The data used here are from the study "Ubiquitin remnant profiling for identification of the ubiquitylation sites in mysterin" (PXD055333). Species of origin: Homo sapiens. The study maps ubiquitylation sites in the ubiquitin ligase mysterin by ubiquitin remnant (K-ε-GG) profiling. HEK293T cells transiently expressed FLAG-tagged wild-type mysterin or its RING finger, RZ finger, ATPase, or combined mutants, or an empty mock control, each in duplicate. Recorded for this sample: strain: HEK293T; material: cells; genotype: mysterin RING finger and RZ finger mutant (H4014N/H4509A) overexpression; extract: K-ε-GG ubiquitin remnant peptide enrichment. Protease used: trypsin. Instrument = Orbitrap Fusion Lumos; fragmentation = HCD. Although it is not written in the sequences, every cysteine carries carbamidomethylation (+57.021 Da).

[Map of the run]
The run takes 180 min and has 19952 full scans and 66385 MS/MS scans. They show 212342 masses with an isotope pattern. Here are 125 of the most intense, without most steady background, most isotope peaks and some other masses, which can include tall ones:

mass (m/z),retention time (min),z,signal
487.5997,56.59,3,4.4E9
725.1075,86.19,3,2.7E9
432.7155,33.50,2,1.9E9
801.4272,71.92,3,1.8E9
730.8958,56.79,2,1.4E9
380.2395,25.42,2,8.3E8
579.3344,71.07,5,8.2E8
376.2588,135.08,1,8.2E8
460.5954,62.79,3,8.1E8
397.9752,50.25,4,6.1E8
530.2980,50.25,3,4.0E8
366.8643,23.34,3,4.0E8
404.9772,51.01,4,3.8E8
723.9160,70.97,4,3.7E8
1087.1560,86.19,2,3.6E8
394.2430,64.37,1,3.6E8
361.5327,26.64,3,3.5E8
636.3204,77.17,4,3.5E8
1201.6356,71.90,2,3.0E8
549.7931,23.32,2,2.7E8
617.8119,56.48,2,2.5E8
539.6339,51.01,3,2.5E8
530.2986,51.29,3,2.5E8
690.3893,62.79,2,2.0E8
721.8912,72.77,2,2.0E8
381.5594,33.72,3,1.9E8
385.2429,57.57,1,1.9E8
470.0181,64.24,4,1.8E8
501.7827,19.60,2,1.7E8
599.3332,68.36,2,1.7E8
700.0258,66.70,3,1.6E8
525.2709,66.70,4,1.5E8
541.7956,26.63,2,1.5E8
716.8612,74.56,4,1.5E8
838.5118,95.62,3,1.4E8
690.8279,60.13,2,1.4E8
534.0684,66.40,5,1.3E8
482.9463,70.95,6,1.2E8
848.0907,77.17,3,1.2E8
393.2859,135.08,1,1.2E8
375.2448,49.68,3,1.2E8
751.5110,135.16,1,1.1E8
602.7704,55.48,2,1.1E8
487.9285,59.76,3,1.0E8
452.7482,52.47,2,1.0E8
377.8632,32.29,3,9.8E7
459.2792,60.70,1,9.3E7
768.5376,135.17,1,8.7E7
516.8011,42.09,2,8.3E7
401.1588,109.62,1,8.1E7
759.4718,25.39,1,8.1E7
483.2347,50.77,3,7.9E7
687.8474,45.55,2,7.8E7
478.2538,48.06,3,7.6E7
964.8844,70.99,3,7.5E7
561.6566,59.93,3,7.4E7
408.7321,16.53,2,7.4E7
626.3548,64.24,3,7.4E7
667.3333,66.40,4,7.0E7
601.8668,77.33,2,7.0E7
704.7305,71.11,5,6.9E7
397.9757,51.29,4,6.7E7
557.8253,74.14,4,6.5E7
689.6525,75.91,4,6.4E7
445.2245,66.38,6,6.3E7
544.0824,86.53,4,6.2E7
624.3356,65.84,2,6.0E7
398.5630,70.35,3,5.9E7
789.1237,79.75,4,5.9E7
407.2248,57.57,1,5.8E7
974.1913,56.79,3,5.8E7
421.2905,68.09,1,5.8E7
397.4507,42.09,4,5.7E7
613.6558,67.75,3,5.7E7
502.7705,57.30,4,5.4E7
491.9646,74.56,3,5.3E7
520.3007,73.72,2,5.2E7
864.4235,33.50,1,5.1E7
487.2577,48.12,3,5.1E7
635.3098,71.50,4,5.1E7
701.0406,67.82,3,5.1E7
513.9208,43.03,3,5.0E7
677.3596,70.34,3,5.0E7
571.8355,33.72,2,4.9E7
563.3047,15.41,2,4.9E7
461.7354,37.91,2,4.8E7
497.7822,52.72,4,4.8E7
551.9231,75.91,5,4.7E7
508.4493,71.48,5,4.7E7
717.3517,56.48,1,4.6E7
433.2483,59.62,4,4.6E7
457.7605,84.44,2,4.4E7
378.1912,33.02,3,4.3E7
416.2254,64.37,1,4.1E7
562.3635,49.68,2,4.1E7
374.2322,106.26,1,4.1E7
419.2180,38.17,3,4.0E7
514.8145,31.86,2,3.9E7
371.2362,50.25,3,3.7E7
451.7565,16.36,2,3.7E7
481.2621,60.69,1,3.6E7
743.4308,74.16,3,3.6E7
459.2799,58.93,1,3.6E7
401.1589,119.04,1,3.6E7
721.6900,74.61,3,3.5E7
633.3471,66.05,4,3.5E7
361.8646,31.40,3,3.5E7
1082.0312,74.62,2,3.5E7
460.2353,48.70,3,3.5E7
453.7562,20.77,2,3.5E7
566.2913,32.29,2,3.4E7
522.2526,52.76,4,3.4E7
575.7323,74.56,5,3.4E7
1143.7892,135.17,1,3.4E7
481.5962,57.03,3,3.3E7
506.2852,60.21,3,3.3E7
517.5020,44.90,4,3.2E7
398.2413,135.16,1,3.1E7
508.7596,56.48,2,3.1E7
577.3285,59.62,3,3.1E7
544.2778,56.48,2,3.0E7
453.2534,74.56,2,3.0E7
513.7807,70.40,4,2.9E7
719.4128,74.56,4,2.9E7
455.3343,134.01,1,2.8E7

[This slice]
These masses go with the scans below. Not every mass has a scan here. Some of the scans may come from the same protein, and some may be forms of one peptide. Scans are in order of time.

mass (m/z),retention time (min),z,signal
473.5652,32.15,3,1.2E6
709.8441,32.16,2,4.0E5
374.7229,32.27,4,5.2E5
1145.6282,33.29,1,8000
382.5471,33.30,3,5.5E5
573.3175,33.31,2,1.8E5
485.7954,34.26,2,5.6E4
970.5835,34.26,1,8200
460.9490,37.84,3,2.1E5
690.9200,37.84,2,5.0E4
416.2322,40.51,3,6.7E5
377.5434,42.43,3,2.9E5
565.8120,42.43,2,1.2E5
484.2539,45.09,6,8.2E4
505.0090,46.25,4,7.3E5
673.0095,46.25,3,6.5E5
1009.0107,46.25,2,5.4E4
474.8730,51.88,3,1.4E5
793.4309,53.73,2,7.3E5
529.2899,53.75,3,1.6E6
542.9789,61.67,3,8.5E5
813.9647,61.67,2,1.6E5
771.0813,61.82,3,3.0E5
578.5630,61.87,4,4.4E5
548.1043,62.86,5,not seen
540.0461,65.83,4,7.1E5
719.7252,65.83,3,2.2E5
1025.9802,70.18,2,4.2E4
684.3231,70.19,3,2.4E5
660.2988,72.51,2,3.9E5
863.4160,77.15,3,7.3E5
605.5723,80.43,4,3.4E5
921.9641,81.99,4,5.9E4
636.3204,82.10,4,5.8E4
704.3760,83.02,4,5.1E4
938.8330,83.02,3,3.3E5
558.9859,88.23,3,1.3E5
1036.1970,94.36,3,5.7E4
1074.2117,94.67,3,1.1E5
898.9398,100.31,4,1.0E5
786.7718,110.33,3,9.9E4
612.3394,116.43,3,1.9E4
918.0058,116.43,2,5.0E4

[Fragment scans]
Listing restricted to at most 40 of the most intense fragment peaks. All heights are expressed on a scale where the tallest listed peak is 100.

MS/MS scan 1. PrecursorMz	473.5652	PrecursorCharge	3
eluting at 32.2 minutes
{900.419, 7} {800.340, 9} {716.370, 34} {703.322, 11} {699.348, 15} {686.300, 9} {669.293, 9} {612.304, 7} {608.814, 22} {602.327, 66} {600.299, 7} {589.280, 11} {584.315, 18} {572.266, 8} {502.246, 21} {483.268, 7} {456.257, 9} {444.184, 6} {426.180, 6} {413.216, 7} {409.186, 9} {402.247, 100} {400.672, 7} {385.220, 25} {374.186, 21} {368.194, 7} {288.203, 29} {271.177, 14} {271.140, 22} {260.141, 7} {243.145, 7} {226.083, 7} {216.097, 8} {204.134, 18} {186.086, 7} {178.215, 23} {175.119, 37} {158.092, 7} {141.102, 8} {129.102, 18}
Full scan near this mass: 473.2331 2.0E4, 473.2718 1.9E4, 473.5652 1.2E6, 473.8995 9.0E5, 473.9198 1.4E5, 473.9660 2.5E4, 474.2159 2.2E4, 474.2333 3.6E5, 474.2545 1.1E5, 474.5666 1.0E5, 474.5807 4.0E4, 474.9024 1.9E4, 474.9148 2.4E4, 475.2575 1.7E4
What each peak is:
175.119  y1 +R
288.203  y2 +L
402.247  y3 +N
602.327  y5 +EA
716.370  y6 +N
374.186  b2 +MK(+114.04)
502.246  b3 +Q
589.280  b4 +S
703.322  b5 +N
409.186  b6++ +N
158.092  y1-NH3
271.177  y2-NH3
385.220  y3-NH3
456.257  y4-NH3
584.315  y5-H2O
699.348  y6-NH3
900.419  y8-NH3
686.300  b5-NH3
800.340  b6-NH3
400.672  b6-NH3++
186.086  int AN
216.097  int QS
444.184  int QSNN
ID: MK(+114.04)QSNNEANLR
Conf.: 98%
From: Programmed cell death 6-interacting protein (PDCD6IP, Q8WUM4)

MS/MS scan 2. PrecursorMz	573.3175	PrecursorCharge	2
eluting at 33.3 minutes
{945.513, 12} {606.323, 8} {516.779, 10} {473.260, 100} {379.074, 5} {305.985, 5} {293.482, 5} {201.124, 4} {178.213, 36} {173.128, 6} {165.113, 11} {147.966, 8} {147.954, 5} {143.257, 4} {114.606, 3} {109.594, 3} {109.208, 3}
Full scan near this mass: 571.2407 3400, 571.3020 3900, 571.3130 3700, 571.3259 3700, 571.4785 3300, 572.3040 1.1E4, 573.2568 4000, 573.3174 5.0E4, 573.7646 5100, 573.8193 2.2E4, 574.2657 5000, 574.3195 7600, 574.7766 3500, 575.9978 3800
What each peak is:
606.323  y6
945.513  y8 +PK(+114.04)
473.260  y8++
516.779  y9++ +S
201.124  b2 +IS
173.128  a2
ID: ISPK(+114.04)STGSVR
Conf.: 90%
From: ATP-binding cassette sub-family E member 1 (ABCE1, P61221)

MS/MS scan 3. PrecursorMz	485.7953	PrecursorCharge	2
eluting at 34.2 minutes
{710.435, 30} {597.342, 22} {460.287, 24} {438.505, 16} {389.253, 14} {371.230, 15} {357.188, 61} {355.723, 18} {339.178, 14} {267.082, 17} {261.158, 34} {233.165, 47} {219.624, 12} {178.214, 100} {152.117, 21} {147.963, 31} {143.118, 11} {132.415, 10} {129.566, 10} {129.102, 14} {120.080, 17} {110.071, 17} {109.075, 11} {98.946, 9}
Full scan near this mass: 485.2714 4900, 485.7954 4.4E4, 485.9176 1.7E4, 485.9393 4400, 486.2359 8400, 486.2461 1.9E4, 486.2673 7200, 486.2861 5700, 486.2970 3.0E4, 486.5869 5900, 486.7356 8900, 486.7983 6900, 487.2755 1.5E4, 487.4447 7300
What each peak is:
389.253  y2 +K(+114.04)K
460.287  y3 +A
597.342  y4 +H
710.435  y5 +L
355.723  y5++
261.158  b2 +FI
129.102  y1-H2O
233.165  a2
110.071  Imm-H
120.080  Imm-F
ID: FILHAK(+114.04)K
Conf.: 95%
From: ATP-binding cassette sub-family E member 1 (ABCE1, P61221)

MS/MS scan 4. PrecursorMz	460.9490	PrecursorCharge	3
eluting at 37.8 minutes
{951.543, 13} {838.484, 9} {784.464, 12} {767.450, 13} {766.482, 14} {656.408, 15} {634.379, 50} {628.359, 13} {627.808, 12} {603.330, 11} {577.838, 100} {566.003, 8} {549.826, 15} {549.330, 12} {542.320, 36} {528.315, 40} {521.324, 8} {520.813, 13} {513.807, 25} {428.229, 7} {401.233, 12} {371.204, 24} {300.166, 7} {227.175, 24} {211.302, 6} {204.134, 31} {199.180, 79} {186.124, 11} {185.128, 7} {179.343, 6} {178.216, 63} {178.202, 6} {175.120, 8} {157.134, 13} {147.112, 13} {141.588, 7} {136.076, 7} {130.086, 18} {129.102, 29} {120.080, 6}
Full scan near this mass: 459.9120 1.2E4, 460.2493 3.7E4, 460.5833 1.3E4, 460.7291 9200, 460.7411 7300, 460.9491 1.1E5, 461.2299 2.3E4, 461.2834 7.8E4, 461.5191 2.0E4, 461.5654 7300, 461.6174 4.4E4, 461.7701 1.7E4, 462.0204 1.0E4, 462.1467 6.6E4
What each peak is:
147.112  y1 +K
204.134  y2 +G
528.315  y5 +PNL
656.408  y6 +K
784.464  y7 +Q
513.807  y8++ +K(+114.04)
542.320  y9++ +G
577.838  y10++ +A
634.379  y11++ +L
227.175  b2 +IL
129.102  y1-H2O
130.086  y1-NH3
186.124  y2-H2O
767.450  y7-NH3
199.180  a2
157.134  int LA-CO
185.128  int LA
300.166  int GK(+114.04)
371.204  int K(+114.04)Q
ID: ILAGK(+114.04)QKPNLGK
Conf.: 99%
From: ATP-binding cassette sub-family E member 1 (ABCE1, P61221)

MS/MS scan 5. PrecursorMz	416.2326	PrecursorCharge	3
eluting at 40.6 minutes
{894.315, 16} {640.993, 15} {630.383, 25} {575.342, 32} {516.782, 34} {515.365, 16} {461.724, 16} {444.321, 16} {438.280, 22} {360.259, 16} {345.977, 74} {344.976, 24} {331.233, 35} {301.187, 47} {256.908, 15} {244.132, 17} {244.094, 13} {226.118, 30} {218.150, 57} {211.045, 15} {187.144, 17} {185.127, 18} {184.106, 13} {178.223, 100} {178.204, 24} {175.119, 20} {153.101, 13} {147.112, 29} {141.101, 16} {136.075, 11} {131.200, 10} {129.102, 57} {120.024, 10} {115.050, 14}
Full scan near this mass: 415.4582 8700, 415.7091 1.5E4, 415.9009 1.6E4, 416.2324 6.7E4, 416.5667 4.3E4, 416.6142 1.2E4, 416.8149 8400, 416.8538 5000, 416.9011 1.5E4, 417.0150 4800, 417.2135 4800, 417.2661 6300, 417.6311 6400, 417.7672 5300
What each peak is:
147.112  y1 +K
218.150  y2 +A
331.233  y3 +I
444.321  y4 +I
515.365  y5 +A
630.383  y6 +D
244.132  b2 +DK
129.102  y1-H2O
226.118  b2-H2O
ID: DKMK(+114.04)DAIIAK
Conf.: 90%
Close rivals: DK(+114.04)MKDAIIAK (5%)
The peaks do not settle the modification site.
From: Programmed cell death 6-interacting protein (PDCD6IP, Q8WUM4)

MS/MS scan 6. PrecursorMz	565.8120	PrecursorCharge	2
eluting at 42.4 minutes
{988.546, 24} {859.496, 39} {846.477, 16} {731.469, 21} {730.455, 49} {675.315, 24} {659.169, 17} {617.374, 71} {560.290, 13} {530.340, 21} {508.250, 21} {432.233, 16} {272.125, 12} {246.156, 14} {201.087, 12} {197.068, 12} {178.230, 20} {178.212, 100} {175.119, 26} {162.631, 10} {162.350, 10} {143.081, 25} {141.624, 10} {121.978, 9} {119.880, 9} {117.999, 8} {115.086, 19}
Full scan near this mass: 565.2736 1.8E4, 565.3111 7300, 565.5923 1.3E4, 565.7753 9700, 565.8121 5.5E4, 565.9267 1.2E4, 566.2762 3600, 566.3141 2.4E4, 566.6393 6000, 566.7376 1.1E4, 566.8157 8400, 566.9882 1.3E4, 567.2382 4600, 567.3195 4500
What each peak is:
175.119  y1 +R
530.340  y3 +K(+114.04)L
617.374  y4 +S
730.455  y5 +L
859.496  y6 +E
988.546  y7 +E
143.081  b2 +AA
272.125  b3 +E
115.086  a2
201.087  int AE
ID: AAEELSK(+114.04)LR
Conf.: 99%
From: Programmed cell death 6-interacting protein (PDCD6IP, Q8WUM4)

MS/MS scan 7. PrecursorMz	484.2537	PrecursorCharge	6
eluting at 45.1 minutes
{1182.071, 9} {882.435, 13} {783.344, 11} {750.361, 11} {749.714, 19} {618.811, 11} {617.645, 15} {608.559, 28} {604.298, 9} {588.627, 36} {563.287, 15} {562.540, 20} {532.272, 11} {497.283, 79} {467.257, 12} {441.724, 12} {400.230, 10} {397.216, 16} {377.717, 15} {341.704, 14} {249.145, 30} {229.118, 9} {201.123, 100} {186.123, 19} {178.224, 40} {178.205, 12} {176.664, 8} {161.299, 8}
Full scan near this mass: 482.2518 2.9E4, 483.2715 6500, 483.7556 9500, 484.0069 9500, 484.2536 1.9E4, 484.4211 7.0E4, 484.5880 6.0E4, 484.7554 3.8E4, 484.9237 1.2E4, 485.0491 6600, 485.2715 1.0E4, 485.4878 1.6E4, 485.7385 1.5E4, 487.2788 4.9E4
What each peak is:
400.230  y3 +PQR
497.283  y4 +P
249.145  y4++
341.704  y6++ +GK
882.435  y16++
588.627  y16+++
229.118  b2 +DI
397.216  y7-H2O++
201.123  a2
186.123  int GK
ID: DILK(+114.04)PSPGKSPGTRPEDEAEGKPPQR
Conf.: 35%
Close rivals: DILKPSPGK(+114.04)SPGTRPEDEAEGKPPQR (25%); something unlisted (40%)
The peaks do not settle the modification site.
From: Sodium- and chloride-dependent taurine transporter (SLC6A6, P31641), if the peptide is right

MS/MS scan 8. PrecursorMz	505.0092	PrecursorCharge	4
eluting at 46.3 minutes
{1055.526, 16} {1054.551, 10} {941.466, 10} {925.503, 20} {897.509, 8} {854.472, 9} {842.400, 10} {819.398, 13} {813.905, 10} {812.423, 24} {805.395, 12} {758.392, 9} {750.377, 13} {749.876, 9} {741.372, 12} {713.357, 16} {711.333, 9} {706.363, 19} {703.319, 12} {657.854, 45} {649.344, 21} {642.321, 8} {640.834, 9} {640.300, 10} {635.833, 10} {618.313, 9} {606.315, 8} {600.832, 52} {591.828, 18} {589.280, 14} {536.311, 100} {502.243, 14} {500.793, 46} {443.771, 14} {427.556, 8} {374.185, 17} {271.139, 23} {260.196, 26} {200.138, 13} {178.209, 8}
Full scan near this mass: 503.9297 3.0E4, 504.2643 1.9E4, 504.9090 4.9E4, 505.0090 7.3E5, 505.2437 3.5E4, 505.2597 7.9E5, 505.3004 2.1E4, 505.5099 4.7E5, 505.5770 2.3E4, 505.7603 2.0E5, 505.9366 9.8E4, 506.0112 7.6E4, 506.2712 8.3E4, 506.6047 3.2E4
Compared with scan 1, this peptide measures about 598.33 Da heavier. The peaks in common include scan 1's b2, b3, b4 and b5.
What each peak is:
260.196  y2 +LK
443.771  y7++
500.793  y8++ +N
536.311  y9++ +A
600.832  y10++ +E
657.854  y11++ +N
758.392  y13++ +SN
374.185  b2 +MK(+114.04)
502.243  b3 +Q
589.280  b4 +S
703.319  b5 +N
591.828  y10-H2O++
649.344  y11-NH3++
706.363  y12-NH3++
749.876  y13-NH3++
813.905  y14-NH3++
750.377  y13-NH3++ M+1
ID: MK(+114.04)QSNNEANLREEVLK
Conf.: 99%
From: Programmed cell death 6-interacting protein (PDCD6IP, Q8WUM4)

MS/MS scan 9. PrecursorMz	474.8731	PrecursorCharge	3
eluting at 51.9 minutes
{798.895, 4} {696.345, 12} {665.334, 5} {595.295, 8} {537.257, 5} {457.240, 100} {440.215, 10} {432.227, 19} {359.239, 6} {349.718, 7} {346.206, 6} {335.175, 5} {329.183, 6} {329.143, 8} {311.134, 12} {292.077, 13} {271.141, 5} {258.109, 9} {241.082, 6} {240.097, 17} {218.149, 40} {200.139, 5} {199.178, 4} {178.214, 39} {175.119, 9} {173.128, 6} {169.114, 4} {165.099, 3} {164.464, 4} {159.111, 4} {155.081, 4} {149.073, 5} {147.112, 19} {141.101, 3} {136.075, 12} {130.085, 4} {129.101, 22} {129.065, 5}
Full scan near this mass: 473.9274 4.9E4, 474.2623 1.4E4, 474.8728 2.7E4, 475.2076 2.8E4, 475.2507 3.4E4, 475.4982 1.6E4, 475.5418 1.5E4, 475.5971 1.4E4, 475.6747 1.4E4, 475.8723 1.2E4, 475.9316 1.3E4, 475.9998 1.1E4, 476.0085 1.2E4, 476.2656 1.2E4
What each peak is:
147.112  y1 +K
335.175  y3 +GM
432.227  y4 +P
595.295  y5 +Y
292.077  b2 +MC
129.101  y1-H2O
130.085  y1-NH3
136.075  Imm-Y
ID: MCMYK(+114.04)YPGMK
Conf.: 99%
From: ATP-binding cassette sub-family E member 1 (ABCE1, P61221)

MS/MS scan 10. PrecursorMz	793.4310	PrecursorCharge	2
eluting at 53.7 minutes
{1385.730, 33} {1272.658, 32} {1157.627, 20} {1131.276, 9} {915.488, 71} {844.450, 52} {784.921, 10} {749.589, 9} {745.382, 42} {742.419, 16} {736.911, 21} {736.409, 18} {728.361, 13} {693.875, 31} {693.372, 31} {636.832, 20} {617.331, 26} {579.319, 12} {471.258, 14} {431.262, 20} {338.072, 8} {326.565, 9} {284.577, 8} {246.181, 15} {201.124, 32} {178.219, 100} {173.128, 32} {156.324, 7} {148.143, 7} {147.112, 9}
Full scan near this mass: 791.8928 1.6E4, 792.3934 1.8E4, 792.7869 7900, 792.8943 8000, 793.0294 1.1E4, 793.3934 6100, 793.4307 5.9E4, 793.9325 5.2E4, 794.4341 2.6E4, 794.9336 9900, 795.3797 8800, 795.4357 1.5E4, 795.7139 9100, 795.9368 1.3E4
What each peak is:
147.112  y1 +K
246.181  y2 +V
431.262  y4 +GQ
617.331  y6 +AD
745.382  y7 +Q
844.450  y8 +V
915.488  y9 +A
1157.627  y10 +K(+114.04)
579.319  y10++
1272.658  y11 +D
636.832  y11++
1385.730  y12 +L
693.372  y12++
201.124  b2 +TV
742.419  b6
728.361  y7-NH3
173.128  a2
784.921  precursor-NH3++
471.258  int LDK(+114.04)
693.875  y12++ M+1
ID: TVLDK(+114.04)AVQADGQVK
Conf.: 99%
From: Programmed cell death 6-interacting protein (PDCD6IP, Q8WUM4)

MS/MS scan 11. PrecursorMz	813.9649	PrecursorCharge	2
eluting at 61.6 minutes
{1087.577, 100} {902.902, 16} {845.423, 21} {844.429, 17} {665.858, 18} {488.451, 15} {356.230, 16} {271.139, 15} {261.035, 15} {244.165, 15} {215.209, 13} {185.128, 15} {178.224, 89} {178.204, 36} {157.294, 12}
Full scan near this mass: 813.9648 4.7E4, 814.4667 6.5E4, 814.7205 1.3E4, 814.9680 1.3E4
What each peak is:
244.165  y2 +PK
1087.577  y9
185.128  b2 +AI
ID: AIIK(+114.04)PQYVDQIPK
Conf.: 90%
From: ATP-binding cassette sub-family E member 1 (ABCE1, P61221)

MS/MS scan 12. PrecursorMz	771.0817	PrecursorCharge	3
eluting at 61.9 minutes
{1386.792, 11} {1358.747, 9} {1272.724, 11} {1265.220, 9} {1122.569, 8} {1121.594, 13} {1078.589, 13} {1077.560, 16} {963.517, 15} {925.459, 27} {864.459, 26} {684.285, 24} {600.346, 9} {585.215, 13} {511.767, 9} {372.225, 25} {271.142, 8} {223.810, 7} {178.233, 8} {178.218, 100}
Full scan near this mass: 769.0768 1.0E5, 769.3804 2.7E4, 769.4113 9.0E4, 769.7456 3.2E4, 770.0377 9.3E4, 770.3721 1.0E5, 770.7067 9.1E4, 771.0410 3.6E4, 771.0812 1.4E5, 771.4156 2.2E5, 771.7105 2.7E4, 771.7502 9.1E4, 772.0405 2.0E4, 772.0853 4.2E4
What each peak is:
372.225  y3 +PQK
864.459  y6 +SYK(+114.04)
963.517  y7 +V
1077.560  y8 +N
1386.792  y11 +PVL
925.459  b9
511.767  b10++ +P
1121.594  b11 +V
585.215  int PDEGGE
ID: LKPDEGGEVPVLNVSYK(+114.04)PQK
Conf.: 90%
From: ATP-binding cassette sub-family E member 1 (ABCE1, P61221)

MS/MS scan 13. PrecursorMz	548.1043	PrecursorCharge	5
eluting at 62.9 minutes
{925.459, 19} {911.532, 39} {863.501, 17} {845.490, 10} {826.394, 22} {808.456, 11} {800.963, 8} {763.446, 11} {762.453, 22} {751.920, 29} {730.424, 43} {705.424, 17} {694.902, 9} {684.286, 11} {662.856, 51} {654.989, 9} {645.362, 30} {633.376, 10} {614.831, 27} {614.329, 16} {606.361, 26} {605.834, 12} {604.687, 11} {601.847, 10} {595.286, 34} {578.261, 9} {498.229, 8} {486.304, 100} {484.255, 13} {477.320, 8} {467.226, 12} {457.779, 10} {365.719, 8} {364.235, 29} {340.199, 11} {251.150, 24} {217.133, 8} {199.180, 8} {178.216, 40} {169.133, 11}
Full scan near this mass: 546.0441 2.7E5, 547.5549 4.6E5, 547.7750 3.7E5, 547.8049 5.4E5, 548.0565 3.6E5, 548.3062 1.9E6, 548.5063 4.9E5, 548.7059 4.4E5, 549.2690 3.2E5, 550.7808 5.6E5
What each peak is:
911.532  y7
601.847  y9++ +YK
645.362  y10++ +S
694.902  y11++ +V
751.920  y12++ +N
808.456  y13++ +L
604.687  y15+++ +PV
826.394  b8
925.459  b9 +V
340.199  y2-H2O
ID: LKPDEGGEVPVLNVSYKPQKISPK(+114.04)
Conf.: 50%
Close rivals: LKPDEGGEVPVLNVSYKPQK(+114.04)ISPK (40%)
The peaks do not settle the modification site.
From: ATP-binding cassette sub-family E member 1 (ABCE1, P61221)

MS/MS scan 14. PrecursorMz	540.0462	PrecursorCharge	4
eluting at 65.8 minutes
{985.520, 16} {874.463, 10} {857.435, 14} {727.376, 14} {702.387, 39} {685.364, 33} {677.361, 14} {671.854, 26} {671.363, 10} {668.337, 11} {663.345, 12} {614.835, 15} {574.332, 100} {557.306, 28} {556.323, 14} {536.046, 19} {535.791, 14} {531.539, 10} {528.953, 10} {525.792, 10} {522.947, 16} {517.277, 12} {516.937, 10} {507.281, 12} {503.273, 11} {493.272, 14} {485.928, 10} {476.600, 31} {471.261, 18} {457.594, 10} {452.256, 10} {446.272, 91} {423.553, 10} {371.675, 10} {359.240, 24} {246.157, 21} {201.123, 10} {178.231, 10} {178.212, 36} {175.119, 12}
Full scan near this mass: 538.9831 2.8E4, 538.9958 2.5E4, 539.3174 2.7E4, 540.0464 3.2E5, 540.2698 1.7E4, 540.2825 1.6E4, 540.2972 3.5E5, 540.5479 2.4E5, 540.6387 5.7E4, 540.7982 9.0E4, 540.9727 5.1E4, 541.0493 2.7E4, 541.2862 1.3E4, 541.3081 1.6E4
What each peak is:
175.119  y1 +R
246.157  y2 +A
359.240  y3 +I
446.272  y4 +S
574.332  y5 +Q
702.387  y6 +Q
985.520  b8
493.272  b8++
671.854  b10++ +K(+114.04)D
485.928  b11+++ +L
556.323  y5-H2O
557.306  y5-NH3
685.364  y6-NH3
371.675  b6-NH3++
663.345  b10-NH3++
535.791  precursor-NH3++++
201.123  int SI
536.046  precursor-NH3++++ M+1
ID: KTERDELLK(+114.04)DLQQSIAR
Conf.: 95%
From: Programmed cell death 6-interacting protein (PDCD6IP, Q8WUM4)

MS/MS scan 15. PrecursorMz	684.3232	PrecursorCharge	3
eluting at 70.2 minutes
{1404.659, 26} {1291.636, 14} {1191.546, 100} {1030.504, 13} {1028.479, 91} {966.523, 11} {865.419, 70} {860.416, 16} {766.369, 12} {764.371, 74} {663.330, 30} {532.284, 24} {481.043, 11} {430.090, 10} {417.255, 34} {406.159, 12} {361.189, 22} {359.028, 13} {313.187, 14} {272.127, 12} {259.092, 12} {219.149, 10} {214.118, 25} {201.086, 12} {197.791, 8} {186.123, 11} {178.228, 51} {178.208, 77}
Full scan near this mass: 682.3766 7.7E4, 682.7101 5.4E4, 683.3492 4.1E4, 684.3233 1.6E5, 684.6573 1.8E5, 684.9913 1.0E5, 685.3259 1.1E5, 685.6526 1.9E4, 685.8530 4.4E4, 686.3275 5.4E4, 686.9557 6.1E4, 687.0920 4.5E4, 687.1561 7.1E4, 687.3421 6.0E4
What each peak is:
417.255  y2 +K(+114.04)R
532.284  y3 +D
663.330  y4 +M
764.371  y5 +T
865.419  y6 +T
1028.479  y7 +Y
1191.546  y8 +Y
1404.659  y10 +NV
272.127  b3 +AAE
860.416  b8
186.123  int VN-CO
201.086  int AE
214.118  int VN
259.092  int EE
313.187  int VNV
361.189  int FVN
406.159  int EEF
ID: AAEEFVNVYYTTMDK(+114.04)R
Conf.: 99%
From: NTF2-related export protein 1 (NXT1, Q9UKK6)

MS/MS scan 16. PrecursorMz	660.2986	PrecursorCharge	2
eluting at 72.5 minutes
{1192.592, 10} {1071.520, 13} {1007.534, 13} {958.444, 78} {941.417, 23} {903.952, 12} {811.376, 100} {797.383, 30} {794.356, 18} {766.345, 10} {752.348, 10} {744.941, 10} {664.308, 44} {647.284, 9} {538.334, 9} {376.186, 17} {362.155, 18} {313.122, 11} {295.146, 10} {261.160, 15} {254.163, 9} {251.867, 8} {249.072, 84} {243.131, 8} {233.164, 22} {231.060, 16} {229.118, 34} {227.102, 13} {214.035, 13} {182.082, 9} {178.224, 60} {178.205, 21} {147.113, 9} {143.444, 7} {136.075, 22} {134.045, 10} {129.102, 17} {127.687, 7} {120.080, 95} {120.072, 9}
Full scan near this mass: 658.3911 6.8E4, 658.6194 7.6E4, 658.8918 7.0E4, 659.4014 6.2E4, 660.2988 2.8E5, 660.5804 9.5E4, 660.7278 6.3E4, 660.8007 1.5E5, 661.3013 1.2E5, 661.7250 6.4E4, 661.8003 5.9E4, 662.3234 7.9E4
What each peak is:
134.045  y1 +D
249.072  y2 +D
362.155  y3 +L
664.308  b5
811.376  b6 +F
958.444  b7 +F
1071.520  b8 +L
231.060  y2-H2O
647.284  b5-NH3
794.356  b6-NH3
941.417  b7-NH3
229.118  int LD
233.164  int FL-CO
261.160  int FL
295.146  int FF
376.186  int FLD
120.080  Imm-F
136.075  Imm-Y
ID: K(+114.04)SGNYFFLDD
Conf.: 99%
From: ATP-binding cassette sub-family E member 1 (ABCE1, P61221)

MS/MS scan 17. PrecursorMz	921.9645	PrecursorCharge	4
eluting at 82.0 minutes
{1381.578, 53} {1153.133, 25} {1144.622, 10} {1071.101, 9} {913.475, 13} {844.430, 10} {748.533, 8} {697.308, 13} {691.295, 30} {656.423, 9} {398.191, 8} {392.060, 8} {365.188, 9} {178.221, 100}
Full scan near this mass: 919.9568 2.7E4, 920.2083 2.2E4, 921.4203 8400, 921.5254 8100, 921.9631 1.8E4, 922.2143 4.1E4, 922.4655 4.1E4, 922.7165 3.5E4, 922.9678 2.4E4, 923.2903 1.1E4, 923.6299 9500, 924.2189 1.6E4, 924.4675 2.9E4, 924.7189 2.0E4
What each peak is:
697.308  y5
1381.578  y12
691.295  y12++
1071.101  b18++
ID: KTSEVDLAK(+114.04)PLVKFIQQTYPSGGEEQAQYCR
Conf.: 25%
Close rivals: KTSEVDLAKPLVK(+114.04)FIQQTYPSGGEEQAQYCR (20%); K(+114.04)TSEVDLAKPLVKFIQQTYPSGGEEQAQYCR (15%); something unlisted (40%)
The peaks do not settle the modification site.
From: Programmed cell death 6-interacting protein (PDCD6IP, Q8WUM4), if the peptide is right

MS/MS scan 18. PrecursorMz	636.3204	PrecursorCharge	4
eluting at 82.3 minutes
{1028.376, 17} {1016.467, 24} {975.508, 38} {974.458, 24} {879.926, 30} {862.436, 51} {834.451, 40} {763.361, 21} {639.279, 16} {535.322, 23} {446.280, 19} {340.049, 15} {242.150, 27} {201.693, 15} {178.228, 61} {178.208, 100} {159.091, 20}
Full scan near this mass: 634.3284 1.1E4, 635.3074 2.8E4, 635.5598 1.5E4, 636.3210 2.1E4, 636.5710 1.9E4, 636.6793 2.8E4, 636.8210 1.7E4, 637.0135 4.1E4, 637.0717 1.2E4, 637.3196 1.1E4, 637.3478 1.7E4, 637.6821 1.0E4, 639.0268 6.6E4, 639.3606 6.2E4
What each peak is: none made
ID: not identified

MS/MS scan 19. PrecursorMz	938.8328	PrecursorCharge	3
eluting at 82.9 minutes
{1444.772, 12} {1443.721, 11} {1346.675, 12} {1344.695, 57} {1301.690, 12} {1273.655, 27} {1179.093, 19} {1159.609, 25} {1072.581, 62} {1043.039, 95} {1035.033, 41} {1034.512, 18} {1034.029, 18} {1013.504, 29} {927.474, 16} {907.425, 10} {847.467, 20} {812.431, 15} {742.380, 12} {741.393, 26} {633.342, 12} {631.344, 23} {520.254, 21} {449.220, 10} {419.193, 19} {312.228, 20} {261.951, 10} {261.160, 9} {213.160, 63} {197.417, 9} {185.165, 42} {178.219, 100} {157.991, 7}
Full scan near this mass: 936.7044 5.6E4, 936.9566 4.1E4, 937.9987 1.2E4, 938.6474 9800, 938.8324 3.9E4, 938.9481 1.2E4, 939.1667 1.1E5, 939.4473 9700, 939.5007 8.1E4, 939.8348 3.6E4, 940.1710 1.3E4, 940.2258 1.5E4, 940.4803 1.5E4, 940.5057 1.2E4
What each peak is:
261.160  y2 +NK
449.220  y4 +GM
520.254  y5 +A
633.342  y6 +L
847.467  y8 +TL
1072.581  y10 +PQ
1159.609  y11 +S
1273.655  y12 +N
1344.695  y13 +A
1043.039  y19++
213.160  b2 +VI
312.228  b3 +V
631.344  b6 +FDG
1035.033  b19++
1034.029  y19-H2O++
185.165  a2
419.193  int VFDG
741.393  int PSK(+114.04)NTV
ID: VIVFDGVPSK(+114.04)NTVANSPQTLLAGMNK
Conf.: 99%
From: ATP-binding cassette sub-family E member 1 (ABCE1, P61221)

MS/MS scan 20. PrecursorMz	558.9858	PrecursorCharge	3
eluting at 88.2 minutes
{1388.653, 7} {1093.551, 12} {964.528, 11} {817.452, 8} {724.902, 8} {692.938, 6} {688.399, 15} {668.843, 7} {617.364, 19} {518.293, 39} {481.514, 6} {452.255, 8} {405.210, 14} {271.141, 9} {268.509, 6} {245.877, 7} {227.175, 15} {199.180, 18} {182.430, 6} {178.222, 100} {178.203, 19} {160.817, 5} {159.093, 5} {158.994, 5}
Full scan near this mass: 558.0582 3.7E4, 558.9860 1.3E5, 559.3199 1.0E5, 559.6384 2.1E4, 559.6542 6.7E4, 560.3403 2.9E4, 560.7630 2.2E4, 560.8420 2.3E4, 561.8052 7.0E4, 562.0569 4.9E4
What each peak is:
405.210  y3 +TER
518.293  y4 +L
617.364  y5 +V
688.399  y6 +A
817.452  y7 +E
1093.551  y9 +EF
724.902  y11++ +LK(+114.04)
227.175  b2 +LL
199.180  a2
ID: LLLK(+114.04)EFEAVLTER
Conf.: 99%
From: Coiled-coil domain-containing protein 127 (CCDC127, Q96BQ5)

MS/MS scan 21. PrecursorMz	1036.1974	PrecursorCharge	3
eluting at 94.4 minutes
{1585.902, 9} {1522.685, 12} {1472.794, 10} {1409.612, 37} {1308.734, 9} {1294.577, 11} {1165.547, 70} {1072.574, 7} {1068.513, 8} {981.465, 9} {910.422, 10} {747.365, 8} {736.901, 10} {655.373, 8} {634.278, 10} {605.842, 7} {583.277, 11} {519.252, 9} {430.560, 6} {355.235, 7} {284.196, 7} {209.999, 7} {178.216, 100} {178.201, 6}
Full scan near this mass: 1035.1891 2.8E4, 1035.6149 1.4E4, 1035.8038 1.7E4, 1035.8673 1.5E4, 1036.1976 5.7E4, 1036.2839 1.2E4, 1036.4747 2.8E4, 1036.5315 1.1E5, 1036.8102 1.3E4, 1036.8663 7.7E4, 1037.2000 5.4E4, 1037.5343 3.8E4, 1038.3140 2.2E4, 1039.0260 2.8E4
What each peak is:
519.252  y4
634.278  y5 +D
747.365  y6 +L
910.422  y7 +Y
981.465  y8 +A
1068.513  y9 +S
1165.547  y10 +P
583.277  y10++
1294.577  y11 +E
1409.612  y12 +D
1522.685  y13 +I
284.196  b3 +VAL
355.235  b4 +A
1308.734  b13
ID: VALALCLGKPADVYLIDEPSAYLDSEQR
Conf.: 90%
From: ATP-binding cassette sub-family E member 1 (ABCE1, P61221)

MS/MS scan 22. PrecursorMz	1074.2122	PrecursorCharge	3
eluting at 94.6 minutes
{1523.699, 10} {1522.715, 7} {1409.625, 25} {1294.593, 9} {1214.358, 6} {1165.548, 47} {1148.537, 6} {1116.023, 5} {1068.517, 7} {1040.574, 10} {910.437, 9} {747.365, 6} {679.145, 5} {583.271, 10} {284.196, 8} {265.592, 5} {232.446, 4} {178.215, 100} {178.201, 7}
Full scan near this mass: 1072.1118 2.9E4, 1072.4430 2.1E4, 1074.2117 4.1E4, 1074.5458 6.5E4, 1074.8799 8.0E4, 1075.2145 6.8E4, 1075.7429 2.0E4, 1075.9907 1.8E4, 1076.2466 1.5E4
Against scan 21, the neutral mass is about 114.04 Da heavier. Recurring here: scan 21's b3, y6, y7, y10, y10++, y11, y12 and y13.
What each peak is:
747.365  y6
910.437  y7 +Y
1165.548  y10 +PSA
583.271  y10++
1294.593  y11 +E
1409.625  y12 +D
1522.715  y13 +I
284.196  b3 +VAL
1040.574  b9
1148.537  y10-NH3
1068.517  precursor-NH3+++
ID: VALALCLGK(+114.04)PADVYLIDEPSAYLDSEQR
Conf.: 90%
From: ATP-binding cassette sub-family E member 1 (ABCE1, P61221)

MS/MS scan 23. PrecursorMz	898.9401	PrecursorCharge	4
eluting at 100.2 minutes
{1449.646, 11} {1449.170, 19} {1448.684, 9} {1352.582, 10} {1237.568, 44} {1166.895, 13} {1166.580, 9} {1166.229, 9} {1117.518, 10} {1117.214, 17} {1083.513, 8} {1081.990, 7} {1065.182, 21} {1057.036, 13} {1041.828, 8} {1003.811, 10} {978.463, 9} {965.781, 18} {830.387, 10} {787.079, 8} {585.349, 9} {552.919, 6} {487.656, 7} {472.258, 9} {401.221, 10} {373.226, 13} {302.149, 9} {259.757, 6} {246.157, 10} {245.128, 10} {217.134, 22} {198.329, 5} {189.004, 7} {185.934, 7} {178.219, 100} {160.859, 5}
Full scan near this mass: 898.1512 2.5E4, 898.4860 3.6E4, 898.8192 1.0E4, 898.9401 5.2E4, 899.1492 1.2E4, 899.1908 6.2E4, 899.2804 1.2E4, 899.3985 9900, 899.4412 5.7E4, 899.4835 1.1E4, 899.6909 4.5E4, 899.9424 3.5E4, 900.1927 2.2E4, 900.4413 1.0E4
What each peak is: none made
ID: unknown

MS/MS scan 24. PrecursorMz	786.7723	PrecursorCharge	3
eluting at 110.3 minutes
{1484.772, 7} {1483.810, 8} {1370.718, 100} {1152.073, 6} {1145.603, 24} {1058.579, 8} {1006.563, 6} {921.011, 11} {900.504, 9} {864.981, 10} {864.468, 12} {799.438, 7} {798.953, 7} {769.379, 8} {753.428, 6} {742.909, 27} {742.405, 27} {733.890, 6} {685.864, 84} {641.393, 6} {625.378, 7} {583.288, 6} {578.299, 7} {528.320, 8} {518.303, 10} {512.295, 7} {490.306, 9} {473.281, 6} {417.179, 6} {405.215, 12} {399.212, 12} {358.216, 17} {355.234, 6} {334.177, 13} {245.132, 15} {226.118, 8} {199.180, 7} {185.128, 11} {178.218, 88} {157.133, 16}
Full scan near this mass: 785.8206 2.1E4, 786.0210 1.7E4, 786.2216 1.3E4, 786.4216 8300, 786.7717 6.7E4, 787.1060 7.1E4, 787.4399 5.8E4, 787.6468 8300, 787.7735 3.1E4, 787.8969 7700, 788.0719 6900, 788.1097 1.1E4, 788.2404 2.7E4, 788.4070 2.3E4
What each peak is:
399.212  y3 +SHR
512.295  y4 +L
625.378  y5 +L
753.428  y6 +Q
900.504  y7 +F
1058.579  y9 +SA
1145.603  y10 +S
1370.718  y12 +PQ
685.864  y12++
1483.810  y13 +L
742.405  y13++
798.953  y14++ +L
864.468  y15++ +M
921.011  y16++ +L
185.128  b2 +AL
405.215  b4 +YG
518.303  b5 +L
733.890  y13-NH3++
157.133  a2
490.306  a5
226.118  int PQ
245.132  int LM
334.177  int LYG
355.234  int QLL
358.216  int LLM
742.909  y13++ M+1
ID: ALYGLLMLLPQSSAFQLLSHR
Conf.: 99%
From: Protein VAC14 homolog (VAC14, Q08AM6)

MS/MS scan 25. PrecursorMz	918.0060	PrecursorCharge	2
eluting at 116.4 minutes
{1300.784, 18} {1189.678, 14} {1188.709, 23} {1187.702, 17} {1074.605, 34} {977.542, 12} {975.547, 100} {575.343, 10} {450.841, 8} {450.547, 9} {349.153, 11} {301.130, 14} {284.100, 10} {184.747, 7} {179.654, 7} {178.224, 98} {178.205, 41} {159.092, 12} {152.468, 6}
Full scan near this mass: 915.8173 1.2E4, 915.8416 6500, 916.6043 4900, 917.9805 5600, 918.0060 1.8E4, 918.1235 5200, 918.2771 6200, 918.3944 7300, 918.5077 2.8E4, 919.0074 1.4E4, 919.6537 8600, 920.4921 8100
What each peak is:
975.547  y9
1187.702  y11 +LV
1300.784  y12 +L
301.130  b2 +WN
284.100  b2-NH3
349.153  int NYA
159.092  Imm-W
1188.709  y11 M+1
ID: WNYALLVPMLGLAAFR
Conf.: 90%
From: Coiled-coil domain-containing protein 127 (CCDC127, Q96BQ5)

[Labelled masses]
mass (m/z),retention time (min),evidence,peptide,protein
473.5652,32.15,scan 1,MK(+114.04)QSNNEANLR,PDCD6IP
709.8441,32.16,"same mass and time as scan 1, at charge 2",MK(+114.04)QSNNEANLR,PDCD6IP
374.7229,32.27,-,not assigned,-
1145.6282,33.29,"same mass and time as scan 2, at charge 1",ISPK(+114.04)STGSVR,ABCE1
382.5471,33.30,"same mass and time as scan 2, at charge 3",ISPK(+114.04)STGSVR,ABCE1
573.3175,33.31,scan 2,ISPK(+114.04)STGSVR,ABCE1
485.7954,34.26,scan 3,FILHAK(+114.04)K,ABCE1
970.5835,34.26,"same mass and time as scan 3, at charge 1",FILHAK(+114.04)K,ABCE1
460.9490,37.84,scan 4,ILAGK(+114.04)QKPNLGK,ABCE1
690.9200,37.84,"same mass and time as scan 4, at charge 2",ILAGK(+114.04)QKPNLGK,ABCE1
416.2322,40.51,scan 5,DKMK(+114.04)DAIIAK (site uncertain),PDCD6IP
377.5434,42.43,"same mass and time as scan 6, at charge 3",AAEELSK(+114.04)LR,PDCD6IP
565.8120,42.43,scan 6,AAEELSK(+114.04)LR,PDCD6IP
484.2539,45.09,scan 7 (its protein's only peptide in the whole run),DILK(+114.04)PSPGKSPGTRPEDEAEGKPPQR (only a guess),"SLC6A6, if the peptide is right (rests on one peptide)"
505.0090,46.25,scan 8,MK(+114.04)QSNNEANLREEVLK,PDCD6IP
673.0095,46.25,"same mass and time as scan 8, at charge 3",MK(+114.04)QSNNEANLREEVLK,PDCD6IP
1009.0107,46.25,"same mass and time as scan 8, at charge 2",MK(+114.04)QSNNEANLREEVLK,PDCD6IP
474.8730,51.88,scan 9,MCMYK(+114.04)YPGMK,ABCE1
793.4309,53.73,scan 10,TVLDK(+114.04)AVQADGQVK,PDCD6IP
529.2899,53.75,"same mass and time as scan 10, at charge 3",TVLDK(+114.04)AVQADGQVK,PDCD6IP
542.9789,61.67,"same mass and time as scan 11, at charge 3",AIIK(+114.04)PQYVDQIPK,ABCE1
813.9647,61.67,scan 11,AIIK(+114.04)PQYVDQIPK,ABCE1
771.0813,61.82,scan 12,LKPDEGGEVPVLNVSYK(+114.04)PQK,ABCE1
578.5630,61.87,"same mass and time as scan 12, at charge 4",LKPDEGGEVPVLNVSYK(+114.04)PQK,ABCE1
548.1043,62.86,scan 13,LKPDEGGEVPVLNVSYKPQKISPK(+114.04) (site uncertain),ABCE1
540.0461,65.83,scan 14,KTERDELLK(+114.04)DLQQSIAR,PDCD6IP
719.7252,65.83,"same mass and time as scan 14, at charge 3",KTERDELLK(+114.04)DLQQSIAR,PDCD6IP
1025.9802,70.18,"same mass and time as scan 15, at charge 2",AAEEFVNVYYTTMDK(+114.04)R,NXT1
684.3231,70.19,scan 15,AAEEFVNVYYTTMDK(+114.04)R,NXT1
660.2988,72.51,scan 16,K(+114.04)SGNYFFLDD,ABCE1
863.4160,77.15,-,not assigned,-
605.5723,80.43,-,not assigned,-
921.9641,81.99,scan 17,KTSEVDLAK(+114.04)PLVKFIQQTYPSGGEEQAQYCR (only a guess),"PDCD6IP, if the peptide is right"
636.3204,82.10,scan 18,not assigned,-
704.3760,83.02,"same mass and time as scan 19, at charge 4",VIVFDGVPSK(+114.04)NTVANSPQTLLAGMNK,ABCE1
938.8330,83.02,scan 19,VIVFDGVPSK(+114.04)NTVANSPQTLLAGMNK,ABCE1
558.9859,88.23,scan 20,LLLK(+114.04)EFEAVLTER,CCDC127
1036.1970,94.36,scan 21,VALALCLGKPADVYLIDEPSAYLDSEQR,ABCE1
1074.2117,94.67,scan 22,VALALCLGK(+114.04)PADVYLIDEPSAYLDSEQR,ABCE1
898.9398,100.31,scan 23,not assigned,-
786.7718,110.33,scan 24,ALYGLLMLLPQSSAFQLLSHR,VAC14
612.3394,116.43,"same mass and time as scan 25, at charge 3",WNYALLVPMLGLAAFR,CCDC127
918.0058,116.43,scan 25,WNYALLVPMLGLAAFR,CCDC127

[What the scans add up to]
- Scans 1, 5, 6, 8, 10 and 14: 6 peptides of Programmed cell death 6-interacting protein (PDCD6IP, Q8WUM4). These scans cover residues 42-50, 206-215, 497-510, 639-654 and 699-715 of its 868 residues. Scan 17 may belong here too.
- Scans 2, 3, 4, 9, 11, 12, 13, 16, 19, 21 and 22: 10 peptides of ATP-binding cassette sub-family E member 1 (ABCE1, P61221). These scans cover residues 122-133, 166-178, 345-354, 396-425, 470-497, 507-513, 532-557 and 590-599 of its 599 residues.
- Scans 20 and 25: 2 peptides of Coiled-coil domain-containing protein 127 (CCDC127, Q96BQ5). These scans cover residues 26-41 and 157-169 of its 260 residues.